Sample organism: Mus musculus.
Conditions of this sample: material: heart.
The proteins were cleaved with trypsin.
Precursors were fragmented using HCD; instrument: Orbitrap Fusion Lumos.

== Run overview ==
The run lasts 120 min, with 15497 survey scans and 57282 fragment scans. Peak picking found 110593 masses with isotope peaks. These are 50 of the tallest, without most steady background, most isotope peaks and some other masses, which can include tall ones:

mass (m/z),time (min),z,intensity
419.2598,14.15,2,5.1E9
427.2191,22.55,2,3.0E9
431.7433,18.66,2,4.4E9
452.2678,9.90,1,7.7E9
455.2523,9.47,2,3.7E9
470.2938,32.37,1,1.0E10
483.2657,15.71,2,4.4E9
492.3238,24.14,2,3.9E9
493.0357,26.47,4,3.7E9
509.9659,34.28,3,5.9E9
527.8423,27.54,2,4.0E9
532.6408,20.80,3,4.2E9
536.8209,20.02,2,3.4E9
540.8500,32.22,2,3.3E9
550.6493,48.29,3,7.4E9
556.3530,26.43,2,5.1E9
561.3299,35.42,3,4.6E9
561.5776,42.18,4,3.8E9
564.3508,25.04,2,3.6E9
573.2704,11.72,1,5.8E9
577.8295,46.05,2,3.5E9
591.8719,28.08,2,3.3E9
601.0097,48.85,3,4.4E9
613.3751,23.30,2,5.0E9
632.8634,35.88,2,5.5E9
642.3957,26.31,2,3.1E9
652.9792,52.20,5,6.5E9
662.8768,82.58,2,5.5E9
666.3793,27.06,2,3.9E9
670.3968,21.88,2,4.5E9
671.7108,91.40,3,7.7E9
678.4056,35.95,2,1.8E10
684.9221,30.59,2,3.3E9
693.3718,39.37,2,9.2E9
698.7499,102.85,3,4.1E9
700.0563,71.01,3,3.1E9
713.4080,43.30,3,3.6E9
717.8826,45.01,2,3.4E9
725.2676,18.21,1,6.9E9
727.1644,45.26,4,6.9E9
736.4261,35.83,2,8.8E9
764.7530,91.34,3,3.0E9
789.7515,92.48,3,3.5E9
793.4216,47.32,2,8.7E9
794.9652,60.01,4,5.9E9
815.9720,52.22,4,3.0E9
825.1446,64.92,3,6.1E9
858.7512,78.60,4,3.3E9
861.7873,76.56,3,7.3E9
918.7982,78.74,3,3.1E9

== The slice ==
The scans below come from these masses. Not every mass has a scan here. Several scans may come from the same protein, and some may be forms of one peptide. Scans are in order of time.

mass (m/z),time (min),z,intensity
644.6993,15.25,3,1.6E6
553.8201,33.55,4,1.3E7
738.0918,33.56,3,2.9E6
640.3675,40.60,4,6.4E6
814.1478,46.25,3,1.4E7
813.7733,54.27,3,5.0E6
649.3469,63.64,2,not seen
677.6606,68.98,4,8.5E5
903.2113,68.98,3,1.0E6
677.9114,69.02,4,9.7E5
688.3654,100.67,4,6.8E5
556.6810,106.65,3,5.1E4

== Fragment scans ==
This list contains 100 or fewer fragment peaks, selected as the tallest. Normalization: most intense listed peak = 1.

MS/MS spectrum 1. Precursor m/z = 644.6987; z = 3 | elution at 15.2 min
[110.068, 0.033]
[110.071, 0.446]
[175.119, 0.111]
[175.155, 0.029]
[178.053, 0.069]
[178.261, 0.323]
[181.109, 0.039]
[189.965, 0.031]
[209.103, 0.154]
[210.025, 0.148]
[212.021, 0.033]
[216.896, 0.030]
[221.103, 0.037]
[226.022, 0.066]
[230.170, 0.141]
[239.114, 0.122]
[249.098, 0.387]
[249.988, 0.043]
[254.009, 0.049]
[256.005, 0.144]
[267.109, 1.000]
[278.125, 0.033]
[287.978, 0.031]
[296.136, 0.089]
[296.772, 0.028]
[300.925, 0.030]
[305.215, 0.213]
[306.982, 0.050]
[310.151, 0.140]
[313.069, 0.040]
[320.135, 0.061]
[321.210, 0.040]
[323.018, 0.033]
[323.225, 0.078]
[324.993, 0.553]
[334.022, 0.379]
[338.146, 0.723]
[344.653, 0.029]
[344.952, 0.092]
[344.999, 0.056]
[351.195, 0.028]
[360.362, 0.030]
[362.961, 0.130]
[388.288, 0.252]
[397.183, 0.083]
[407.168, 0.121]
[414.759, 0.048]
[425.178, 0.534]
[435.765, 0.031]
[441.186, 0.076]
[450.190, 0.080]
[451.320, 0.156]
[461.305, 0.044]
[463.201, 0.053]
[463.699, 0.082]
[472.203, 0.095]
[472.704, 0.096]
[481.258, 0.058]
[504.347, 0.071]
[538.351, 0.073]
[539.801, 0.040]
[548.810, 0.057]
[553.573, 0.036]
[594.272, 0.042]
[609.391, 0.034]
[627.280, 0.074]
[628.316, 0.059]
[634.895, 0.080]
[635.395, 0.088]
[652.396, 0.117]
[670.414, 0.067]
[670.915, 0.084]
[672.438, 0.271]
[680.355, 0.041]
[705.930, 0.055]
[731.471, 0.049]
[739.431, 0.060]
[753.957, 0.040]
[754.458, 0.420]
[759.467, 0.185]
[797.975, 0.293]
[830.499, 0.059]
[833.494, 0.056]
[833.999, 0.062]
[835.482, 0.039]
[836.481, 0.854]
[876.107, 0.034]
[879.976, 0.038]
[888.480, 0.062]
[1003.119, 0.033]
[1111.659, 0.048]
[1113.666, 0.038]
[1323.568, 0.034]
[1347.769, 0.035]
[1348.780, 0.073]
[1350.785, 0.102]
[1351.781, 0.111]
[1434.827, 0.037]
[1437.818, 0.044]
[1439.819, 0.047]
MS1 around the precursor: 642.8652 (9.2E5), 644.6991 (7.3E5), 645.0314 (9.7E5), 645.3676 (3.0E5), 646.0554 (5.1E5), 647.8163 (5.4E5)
Fragment matches: y1 = 451.320, y2 = 538.351, y3 = 652.396, y4 = 739.431, y5 = 836.481, y6 2+ = 634.895, y7 2+ = 670.414, y8 2+ = 705.930, y9 2+ = 754.458, y10 2+ = 797.975, y11 2+ = 833.494, b2 = 267.109, b3 = 338.146, b4 = 425.178, b8 2+ = 548.810, b2-H2O = 249.098, b3-H2O = 320.135, b4-H2O = 407.168, b8-H2O 2+ = 539.801, a2 = 239.114, a3 = 310.151, a4 = 397.183, int. HA-CO = 181.109, int. HA = 209.103, int. HAS-H2O = 278.125, int. HAS = 296.136, int. AK(+304.21) = 504.347, int. PAAK(+304.21) = 672.438, imm(H) = 110.071, tag ion = 305.215, y6 2+ 13C = 635.395, y7 2+ 13C = 670.915, y11 2+ 13C = 833.999
Peptide candidates: {"(+42.01)-SHASPAAK(+304.21)PSNSK(+304.21)": "confident, 99%"}

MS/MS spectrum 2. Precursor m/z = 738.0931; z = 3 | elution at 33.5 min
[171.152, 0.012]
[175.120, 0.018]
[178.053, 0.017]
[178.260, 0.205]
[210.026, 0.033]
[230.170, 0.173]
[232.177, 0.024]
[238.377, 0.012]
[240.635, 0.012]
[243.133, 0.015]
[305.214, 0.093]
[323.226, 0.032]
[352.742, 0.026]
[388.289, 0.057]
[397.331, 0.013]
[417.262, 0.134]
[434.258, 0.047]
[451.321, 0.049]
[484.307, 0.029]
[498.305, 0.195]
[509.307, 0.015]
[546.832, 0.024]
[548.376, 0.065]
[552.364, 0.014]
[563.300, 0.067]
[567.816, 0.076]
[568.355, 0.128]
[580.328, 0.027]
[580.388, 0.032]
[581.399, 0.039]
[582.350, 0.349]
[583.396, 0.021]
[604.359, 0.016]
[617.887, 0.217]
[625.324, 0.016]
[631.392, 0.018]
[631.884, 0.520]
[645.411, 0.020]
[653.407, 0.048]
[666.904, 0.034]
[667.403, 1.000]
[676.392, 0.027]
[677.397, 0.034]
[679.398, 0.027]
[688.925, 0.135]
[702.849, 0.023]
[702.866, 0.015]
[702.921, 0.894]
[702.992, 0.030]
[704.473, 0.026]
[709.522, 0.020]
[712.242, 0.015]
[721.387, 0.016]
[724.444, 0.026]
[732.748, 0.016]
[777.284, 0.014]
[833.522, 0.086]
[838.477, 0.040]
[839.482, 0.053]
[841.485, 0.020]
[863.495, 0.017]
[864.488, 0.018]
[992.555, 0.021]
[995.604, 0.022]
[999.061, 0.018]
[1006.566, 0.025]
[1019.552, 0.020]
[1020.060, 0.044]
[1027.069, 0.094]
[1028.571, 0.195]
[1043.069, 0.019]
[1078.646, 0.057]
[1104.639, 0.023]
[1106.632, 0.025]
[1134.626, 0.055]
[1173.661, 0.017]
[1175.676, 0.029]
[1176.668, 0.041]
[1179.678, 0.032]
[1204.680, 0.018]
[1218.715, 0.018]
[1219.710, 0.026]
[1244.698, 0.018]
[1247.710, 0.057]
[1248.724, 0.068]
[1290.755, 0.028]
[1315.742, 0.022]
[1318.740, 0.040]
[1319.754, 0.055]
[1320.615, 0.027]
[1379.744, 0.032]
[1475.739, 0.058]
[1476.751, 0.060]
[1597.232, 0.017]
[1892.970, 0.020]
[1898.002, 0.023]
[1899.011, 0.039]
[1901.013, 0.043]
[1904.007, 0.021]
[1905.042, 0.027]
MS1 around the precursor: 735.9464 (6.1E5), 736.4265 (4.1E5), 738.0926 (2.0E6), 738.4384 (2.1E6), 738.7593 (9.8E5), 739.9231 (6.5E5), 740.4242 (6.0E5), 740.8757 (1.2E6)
Fragment matches: y1 = 451.321, y2 = 548.376, y3 = 704.473, y3 2+ = 352.742, y4 = 833.522, y4 2+ = 417.262, y6 = 1134.626, y6 2+ = 567.816, y7 2+ = 625.324, y9 = 1475.739, b4 = 1078.646, b6 = 1379.744, b5-NH3 = 1247.710, a1 = 709.522, parent 2+ = 1106.632, tag ion = 305.214, b5-NH3 13C = 1248.724, y9 13C = 1476.751
Peptide candidates: {"(+304.21)-K(+304.21)PEDWDERPK(+304.21)": "probable, 90%"}

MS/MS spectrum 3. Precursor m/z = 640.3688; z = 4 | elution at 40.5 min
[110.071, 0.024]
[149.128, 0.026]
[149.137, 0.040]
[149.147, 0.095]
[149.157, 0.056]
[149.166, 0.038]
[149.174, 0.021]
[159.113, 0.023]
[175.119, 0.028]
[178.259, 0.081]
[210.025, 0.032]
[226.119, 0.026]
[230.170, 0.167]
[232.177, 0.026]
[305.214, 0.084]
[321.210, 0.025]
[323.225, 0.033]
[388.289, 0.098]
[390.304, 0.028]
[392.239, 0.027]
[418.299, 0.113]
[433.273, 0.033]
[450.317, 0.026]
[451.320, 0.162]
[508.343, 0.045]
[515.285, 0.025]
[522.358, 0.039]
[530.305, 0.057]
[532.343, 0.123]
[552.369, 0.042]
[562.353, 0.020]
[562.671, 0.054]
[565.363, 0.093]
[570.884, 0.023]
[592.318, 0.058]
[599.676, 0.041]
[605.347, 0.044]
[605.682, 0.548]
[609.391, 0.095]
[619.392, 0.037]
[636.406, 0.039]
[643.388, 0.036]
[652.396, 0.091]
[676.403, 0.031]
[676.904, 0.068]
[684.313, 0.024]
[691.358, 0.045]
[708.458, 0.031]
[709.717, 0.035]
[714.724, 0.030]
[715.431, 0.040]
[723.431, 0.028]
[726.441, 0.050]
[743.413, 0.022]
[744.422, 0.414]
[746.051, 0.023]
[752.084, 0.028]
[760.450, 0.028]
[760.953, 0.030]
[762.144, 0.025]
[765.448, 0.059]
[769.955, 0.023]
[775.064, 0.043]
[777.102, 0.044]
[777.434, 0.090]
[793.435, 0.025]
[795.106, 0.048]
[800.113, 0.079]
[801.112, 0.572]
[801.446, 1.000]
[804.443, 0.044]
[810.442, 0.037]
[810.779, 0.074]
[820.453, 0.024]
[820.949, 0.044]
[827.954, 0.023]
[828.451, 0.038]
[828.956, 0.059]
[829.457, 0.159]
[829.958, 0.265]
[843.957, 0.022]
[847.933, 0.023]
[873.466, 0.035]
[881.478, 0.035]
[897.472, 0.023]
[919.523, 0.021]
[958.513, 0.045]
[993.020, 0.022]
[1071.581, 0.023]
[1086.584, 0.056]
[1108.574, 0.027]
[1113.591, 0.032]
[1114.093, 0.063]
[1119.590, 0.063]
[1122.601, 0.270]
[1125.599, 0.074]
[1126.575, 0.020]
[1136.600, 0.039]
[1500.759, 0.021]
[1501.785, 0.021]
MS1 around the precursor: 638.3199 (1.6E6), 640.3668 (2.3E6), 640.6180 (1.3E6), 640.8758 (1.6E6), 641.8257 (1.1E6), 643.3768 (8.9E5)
Fragment matches: y1 = 451.320, y2 = 522.358, y3 = 609.391, y4 = 708.458, y5 2+ = 570.884, y6 2+ = 636.406, y8 2+ = 765.448, y9 3+ = 562.671, y10 3+ = 605.682, b1 = 418.299, b2 = 532.343, b4 = 744.422, b5 = 873.466, b6 2+ = 515.285, a1 = 390.304, tag ion = 305.214
Peptide candidates: {"(+304.21)-INPDEREEMK(+304.21)VSAK(+304.21)": "confident, 99%"}

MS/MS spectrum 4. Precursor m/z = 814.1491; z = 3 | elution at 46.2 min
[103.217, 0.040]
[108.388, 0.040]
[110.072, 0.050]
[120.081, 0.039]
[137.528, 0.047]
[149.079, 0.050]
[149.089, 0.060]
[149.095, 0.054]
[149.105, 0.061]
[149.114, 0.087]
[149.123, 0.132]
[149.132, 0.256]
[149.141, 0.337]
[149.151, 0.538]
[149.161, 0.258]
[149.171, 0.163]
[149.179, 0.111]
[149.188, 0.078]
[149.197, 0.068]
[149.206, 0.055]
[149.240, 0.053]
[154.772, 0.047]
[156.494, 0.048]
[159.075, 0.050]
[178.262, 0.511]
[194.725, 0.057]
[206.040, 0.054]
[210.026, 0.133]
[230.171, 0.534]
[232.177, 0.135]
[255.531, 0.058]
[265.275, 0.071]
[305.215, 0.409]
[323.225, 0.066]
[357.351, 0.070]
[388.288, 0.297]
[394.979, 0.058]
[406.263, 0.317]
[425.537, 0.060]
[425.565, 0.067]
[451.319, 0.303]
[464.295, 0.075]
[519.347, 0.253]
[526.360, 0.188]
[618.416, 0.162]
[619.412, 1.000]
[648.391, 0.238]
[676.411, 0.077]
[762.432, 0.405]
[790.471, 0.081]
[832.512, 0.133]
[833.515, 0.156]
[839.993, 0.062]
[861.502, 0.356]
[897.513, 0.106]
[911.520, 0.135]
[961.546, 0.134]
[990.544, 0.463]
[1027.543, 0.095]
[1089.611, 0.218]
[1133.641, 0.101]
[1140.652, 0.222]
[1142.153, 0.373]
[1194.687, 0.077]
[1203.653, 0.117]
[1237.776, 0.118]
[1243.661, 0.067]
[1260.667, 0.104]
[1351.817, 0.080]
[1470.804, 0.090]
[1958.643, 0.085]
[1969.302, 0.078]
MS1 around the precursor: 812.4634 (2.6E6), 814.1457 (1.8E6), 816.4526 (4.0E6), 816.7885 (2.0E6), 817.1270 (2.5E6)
Fragment matches: y1 = 451.319, y3 = 619.412, y4 2+ = 526.360, y6 = 1237.776, y7 = 1351.817, y7 2+ = 676.411, y9 2+ = 790.471, y12 2+ = 961.546, b1 = 406.263, b2 = 519.347, b3 = 648.391, b4 = 762.432, b5 = 861.502, b6 = 990.544, b7 = 1089.611, b8 = 1203.653, b9 = 1260.667, b11 2+ = 911.520, b9-NH3 = 1243.661, tag ion = 305.215
Peptide candidates: {"(+304.21)-TLENVEVNGEK(+304.21)PAK(+304.21)": "confident, 99%"}

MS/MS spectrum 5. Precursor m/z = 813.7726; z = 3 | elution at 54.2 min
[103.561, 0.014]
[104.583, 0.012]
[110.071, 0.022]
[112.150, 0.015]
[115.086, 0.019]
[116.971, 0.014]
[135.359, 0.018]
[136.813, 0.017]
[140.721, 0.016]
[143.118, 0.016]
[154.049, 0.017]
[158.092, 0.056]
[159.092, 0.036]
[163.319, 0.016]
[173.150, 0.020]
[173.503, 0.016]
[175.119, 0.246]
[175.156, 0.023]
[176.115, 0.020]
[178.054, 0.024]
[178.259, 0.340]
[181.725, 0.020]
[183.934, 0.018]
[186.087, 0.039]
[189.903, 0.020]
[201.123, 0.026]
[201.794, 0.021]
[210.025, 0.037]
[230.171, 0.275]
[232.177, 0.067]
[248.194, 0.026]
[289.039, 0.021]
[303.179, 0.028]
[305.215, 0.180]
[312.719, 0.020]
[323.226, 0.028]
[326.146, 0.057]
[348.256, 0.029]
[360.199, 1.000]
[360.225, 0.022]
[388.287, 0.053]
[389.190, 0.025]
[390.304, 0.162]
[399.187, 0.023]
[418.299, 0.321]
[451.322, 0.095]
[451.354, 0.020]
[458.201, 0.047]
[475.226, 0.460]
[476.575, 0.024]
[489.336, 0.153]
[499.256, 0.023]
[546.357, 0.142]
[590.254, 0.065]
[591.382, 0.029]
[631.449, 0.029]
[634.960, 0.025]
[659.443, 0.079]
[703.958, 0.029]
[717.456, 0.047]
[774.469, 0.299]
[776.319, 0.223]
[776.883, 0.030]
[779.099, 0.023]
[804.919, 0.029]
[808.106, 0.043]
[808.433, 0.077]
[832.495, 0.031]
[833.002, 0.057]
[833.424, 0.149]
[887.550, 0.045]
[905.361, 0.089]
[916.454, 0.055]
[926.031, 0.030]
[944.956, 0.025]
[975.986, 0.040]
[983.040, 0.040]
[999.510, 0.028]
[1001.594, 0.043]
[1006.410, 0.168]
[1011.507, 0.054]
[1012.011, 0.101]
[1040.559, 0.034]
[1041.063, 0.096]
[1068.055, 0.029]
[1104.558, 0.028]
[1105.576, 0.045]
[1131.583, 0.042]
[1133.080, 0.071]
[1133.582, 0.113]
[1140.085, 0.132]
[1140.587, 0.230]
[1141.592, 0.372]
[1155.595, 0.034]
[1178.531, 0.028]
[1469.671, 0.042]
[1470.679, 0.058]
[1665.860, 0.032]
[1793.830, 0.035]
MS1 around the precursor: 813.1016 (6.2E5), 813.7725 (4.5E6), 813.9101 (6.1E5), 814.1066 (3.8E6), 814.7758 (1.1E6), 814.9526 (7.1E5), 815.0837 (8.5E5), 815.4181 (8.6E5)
Fragment matches: y1 = 175.119, y2 = 303.179, y3 = 360.199, y4 = 475.226, y5 = 590.254, y7 = 776.319, y8 = 905.361, y9 = 1006.410, y11 2+ = 776.883, y12 2+ = 833.424, y15 2+ = 975.986, y16 2+ = 1011.507, b1 = 418.299, b2 = 489.336, b3 = 546.357, b4 = 659.443, b5 = 774.469, b6 = 887.550, b7 = 1001.594, b8 2+ = 717.456, b10 2+ = 832.495, b13 2+ = 983.040, b14 2+ = 1040.559, y1-NH3 = 158.092, y4-NH3 = 458.201, a1 = 390.304, a4 = 631.449, parent-NH3 3+ = 808.106, int. GQ = 186.087, tag ion = 305.215, b10 2+ 13C = 833.002, y16 2+ 13C = 1012.011
Peptide candidates: {"(+304.21)-LAGLDINK(+304.21)TEGEDDGQR": "confident, 99%"}

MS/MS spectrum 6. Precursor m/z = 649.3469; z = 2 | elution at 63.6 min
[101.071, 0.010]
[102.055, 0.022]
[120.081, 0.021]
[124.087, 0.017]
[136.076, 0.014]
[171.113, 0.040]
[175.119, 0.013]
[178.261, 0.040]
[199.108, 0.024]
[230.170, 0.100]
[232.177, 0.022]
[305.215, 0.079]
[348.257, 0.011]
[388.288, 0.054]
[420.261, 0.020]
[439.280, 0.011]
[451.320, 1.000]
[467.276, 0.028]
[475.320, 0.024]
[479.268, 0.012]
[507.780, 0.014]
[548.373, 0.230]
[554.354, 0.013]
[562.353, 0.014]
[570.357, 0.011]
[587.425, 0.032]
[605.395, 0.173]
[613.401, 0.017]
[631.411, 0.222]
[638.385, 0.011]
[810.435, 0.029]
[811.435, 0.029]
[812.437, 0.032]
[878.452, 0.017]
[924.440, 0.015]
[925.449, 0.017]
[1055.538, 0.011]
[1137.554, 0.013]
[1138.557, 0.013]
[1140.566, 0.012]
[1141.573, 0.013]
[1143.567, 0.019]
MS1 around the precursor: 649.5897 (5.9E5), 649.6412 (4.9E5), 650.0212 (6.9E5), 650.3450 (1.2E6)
Fragment matches: y1 = 175.119, y7 = 878.452, imm(E) = 102.055, imm(F) = 120.081, tag ion = 305.215
Peptide candidates: {"(+304.21)-DFIGEAWR": "unlikely, 30%"}

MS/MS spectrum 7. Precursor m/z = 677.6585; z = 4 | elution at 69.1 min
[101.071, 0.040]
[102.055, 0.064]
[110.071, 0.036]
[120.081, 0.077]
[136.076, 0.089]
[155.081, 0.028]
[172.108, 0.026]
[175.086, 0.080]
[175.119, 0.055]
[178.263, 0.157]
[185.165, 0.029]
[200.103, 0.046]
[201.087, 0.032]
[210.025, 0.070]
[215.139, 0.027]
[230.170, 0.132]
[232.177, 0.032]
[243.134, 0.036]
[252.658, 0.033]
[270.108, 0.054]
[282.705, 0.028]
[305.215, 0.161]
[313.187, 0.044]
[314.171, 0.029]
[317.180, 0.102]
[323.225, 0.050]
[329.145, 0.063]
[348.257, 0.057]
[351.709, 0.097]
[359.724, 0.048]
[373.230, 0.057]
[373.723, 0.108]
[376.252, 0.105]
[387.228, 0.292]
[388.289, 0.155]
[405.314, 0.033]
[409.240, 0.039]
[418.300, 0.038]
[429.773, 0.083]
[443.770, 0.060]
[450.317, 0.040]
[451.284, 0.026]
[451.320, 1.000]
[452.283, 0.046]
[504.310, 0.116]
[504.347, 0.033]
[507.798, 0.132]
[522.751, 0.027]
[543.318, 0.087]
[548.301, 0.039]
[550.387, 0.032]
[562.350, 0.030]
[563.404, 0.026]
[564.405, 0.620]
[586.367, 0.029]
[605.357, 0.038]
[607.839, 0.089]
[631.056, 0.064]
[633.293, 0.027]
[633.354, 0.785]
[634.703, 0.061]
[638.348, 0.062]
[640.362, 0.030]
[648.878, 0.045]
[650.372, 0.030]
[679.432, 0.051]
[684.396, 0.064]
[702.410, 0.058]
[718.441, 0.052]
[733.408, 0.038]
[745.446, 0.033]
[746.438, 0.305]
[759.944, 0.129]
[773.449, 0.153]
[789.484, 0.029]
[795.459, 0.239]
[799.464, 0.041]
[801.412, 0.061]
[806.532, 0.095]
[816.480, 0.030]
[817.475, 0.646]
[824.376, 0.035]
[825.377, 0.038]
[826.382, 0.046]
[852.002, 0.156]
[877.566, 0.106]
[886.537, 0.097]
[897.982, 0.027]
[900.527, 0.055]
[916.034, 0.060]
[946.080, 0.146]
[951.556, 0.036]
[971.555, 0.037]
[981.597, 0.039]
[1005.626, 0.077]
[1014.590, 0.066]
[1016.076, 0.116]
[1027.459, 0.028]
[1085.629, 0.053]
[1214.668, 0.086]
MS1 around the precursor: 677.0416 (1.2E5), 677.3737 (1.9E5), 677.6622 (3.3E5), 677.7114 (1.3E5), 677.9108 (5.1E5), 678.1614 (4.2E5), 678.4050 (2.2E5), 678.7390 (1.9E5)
Fragment matches: y1 = 451.320, y2 = 564.405, y2 2+ = 282.705, y4 = 806.532, y5 = 877.566, y6 = 1005.626, y12 2+ = 946.080, y12 3+ = 631.056, y13 2+ = 981.597, b1 = 376.252, b2 = 504.310, b3 = 633.354, b4 = 746.438, b5 = 817.475, b7 = 971.555, b9 2+ = 759.944, b10 2+ = 795.459, b11 2+ = 852.002, b12 2+ = 916.034, b13 2+ = 951.556, b14 2+ = 1016.076, y8-H2O 2+ = 586.367, b5-H2O = 799.464, a1 = 348.257, a3 = 605.357, a4 = 718.441, a5 = 789.484, int. PG = 155.081, int. QA-CO = 172.108, int. QA = 200.103, int. AE = 201.087, int. EI-CO = 215.139, int. EI = 243.134, int. PGD = 270.108, int. AIQ = 313.187, int. EIA = 314.171, int. QAE = 329.145, int. K(+304.21)A = 504.347, int. PGDK(+304.21) = 702.410, int. PGDK(+304.21)A = 773.449, int. PGDK(+304.21)AI = 886.537, imm(Q) = 101.071, imm(E) = 102.055, tag ion = 305.215
Peptide candidates: {"(+304.21)-AQEIAPGDK(+304.21)AIQAELLK(+304.21)": "confident, 99%"}

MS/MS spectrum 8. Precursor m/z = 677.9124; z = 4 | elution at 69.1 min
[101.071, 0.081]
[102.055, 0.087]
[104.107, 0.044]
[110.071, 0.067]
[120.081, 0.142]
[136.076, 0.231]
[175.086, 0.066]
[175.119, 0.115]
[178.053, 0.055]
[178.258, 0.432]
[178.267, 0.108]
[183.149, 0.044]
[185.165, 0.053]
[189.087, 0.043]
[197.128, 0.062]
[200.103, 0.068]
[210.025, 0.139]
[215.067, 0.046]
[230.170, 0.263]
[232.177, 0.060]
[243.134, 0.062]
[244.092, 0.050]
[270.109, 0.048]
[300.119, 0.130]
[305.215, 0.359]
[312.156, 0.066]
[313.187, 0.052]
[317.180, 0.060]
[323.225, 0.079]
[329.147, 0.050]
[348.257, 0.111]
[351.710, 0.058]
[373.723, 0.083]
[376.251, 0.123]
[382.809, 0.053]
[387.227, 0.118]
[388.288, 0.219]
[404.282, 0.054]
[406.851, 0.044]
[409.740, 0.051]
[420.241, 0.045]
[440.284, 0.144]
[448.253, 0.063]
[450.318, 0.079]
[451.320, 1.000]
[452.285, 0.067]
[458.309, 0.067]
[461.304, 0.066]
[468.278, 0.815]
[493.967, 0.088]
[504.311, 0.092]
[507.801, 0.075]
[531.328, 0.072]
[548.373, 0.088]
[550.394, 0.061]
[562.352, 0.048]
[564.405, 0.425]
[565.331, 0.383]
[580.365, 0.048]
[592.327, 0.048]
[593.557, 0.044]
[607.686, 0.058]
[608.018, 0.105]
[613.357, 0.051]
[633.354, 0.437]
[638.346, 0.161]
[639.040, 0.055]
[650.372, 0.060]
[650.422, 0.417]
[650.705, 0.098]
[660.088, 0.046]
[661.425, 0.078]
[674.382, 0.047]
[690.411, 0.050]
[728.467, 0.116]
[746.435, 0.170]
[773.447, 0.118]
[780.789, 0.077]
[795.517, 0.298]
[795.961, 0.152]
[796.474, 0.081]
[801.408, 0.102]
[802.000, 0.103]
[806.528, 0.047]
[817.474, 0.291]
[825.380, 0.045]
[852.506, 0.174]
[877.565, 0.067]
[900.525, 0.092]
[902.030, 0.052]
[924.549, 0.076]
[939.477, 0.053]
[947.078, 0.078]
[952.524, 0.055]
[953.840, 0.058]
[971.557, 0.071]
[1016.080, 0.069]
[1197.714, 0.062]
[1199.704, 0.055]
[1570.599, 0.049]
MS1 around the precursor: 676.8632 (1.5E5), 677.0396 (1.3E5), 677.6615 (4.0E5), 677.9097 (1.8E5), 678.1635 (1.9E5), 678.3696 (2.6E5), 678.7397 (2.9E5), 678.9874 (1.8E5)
Fragment matches: y1 = 451.320, y2 = 564.405, y4 = 806.528, y5 = 877.565, b1 = 376.251, b2 = 504.311, b3 = 633.354, b4 = 746.435, b5 = 817.474, b7 = 971.557, b14 2+ = 1016.080, a1 = 348.257, int. PGD = 270.109, int. AIQ = 313.187, int. QAE = 329.147, int. PGDK(+304.21)A = 773.447, imm(Q) = 101.071, imm(E) = 102.055, tag ion = 305.215
Peptide candidates: {"(+304.21)-AQEIAPGDK(+304.21)AIQAELLK(+304.21) isolated at M+1": "confident, 99%"}

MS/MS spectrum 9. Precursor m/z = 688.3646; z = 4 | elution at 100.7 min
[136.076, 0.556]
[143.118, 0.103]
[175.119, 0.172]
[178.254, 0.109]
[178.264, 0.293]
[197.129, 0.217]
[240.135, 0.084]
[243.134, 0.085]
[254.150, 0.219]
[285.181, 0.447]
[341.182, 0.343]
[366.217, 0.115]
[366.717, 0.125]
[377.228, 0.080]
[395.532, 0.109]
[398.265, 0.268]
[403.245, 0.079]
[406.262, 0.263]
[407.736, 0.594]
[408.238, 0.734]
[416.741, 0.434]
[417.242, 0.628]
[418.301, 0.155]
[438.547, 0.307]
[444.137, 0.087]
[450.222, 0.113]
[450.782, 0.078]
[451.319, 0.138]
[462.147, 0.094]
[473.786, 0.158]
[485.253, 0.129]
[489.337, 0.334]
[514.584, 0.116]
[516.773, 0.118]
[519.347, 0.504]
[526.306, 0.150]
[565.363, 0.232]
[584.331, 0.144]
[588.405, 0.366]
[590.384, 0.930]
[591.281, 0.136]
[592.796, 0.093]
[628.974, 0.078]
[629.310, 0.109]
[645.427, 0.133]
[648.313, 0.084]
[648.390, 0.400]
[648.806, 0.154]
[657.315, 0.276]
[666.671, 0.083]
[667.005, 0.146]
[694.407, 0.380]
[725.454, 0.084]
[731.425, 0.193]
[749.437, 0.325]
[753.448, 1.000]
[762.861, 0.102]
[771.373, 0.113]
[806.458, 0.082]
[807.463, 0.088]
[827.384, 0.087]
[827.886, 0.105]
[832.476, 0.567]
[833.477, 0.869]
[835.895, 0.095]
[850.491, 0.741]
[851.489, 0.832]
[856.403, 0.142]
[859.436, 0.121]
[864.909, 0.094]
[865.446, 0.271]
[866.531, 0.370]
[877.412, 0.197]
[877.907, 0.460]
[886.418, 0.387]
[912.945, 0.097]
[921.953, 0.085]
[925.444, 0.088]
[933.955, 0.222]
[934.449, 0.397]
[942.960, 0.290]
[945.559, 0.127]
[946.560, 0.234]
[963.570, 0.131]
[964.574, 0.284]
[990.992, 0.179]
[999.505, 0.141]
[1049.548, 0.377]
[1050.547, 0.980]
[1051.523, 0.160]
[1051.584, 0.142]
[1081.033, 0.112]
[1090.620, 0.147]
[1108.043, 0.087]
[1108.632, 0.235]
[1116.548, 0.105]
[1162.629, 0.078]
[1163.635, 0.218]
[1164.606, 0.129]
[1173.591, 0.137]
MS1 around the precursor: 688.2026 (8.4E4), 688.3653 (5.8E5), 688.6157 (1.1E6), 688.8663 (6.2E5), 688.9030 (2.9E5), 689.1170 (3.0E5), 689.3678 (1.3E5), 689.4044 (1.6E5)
Fragment matches: y1 = 175.119, y3 = 485.253, y6 2+ = 450.222, y8 2+ = 592.796, y8 3+ = 395.532, y9 2+ = 657.315, y9 3+ = 438.547, y11 2+ = 771.373, y11 3+ = 514.584, y12 2+ = 835.895, y13 2+ = 886.418, y13 3+ = 591.281, y14 2+ = 942.960, y14 3+ = 628.974, y15 2+ = 999.505, y15 3+ = 666.671, y16 2+ = 1081.033, y17 2+ = 1116.548, b1 = 406.262, b2 = 519.347, b3 = 590.384, b4 = 753.448, b5 = 866.531, y9-H2O 2+ = 648.313, y9-NH3 2+ = 648.806, y11-NH3 2+ = 762.861, y12-NH3 2+ = 827.384, y13-H2O 2+ = 877.412, y13-NH3 2+ = 877.907, y14-H2O 2+ = 933.955, y14-NH3 2+ = 934.449, y15-NH3 2+ = 990.992, y17-NH3 2+ = 1108.043, a4 = 725.454, imm(Y) = 136.076, y14 3+ 13C = 629.310, y15 3+ 13C = 667.005, y12-NH3 2+ 13C = 827.886
Peptide candidates: {"(+304.21)-TLAYIITELDEREREEFYR": "confident, 99%"}

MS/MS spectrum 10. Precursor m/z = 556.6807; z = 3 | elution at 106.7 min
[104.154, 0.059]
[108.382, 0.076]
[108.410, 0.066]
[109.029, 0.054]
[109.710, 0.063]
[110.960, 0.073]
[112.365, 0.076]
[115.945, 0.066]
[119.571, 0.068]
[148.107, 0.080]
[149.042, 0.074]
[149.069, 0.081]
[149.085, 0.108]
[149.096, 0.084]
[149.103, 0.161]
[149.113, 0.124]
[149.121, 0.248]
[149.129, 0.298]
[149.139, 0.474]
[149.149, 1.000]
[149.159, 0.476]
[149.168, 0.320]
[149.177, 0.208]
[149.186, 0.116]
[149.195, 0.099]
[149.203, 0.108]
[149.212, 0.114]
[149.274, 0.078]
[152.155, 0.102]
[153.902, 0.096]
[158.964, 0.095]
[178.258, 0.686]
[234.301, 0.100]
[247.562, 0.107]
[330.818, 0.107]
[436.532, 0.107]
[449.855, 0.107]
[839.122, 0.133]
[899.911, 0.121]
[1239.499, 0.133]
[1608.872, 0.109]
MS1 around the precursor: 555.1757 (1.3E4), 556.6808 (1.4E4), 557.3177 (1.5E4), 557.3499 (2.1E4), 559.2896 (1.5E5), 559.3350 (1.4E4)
Fragment matches: no ion series assigned
Peptide candidates: no confident match

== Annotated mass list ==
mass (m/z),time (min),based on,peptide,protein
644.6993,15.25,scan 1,(+42.01)-SHASPAAK(+304.21)PSNSK(+304.21),Ppid
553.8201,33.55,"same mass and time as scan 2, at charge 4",(+304.21)-K(+304.21)PEDWDERPK(+304.21),Canx
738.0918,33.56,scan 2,(+304.21)-K(+304.21)PEDWDERPK(+304.21),Canx
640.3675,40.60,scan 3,(+304.21)-INPDEREEMK(+304.21)VSAK(+304.21),Gclm
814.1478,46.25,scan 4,(+304.21)-TLENVEVNGEK(+304.21)PAK(+304.21),Ppid
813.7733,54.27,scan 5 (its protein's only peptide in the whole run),(+304.21)-LAGLDINK(+304.21)TEGEDDGQR,Pkia (rests on one peptide)
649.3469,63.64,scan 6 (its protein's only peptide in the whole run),(+304.21)-DFIGEAWR (only a guess),"Tha1, if the peptide is right (rests on one peptide)"
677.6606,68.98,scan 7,(+304.21)-AQEIAPGDK(+304.21)AIQAELLK(+304.21),Ppid
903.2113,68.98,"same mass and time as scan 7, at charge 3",(+304.21)-AQEIAPGDK(+304.21)AIQAELLK(+304.21),Ppid
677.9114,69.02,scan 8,(+304.21)-AQEIAPGDK(+304.21)AIQAELLK(+304.21) isolated at M+1,Ppid
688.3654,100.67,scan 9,(+304.21)-TLAYIITELDEREREEFYR,Atp6v1d
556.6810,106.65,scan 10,unassigned,-

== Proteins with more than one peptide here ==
- Scans 1, 4, 7 and 8: 3 peptides of Peptidyl-prolyl cis-trans isomerase D (Ppid, Q9CR16). These scans cover residues 2-14, 161-174 and 333-349 of its 370 residues.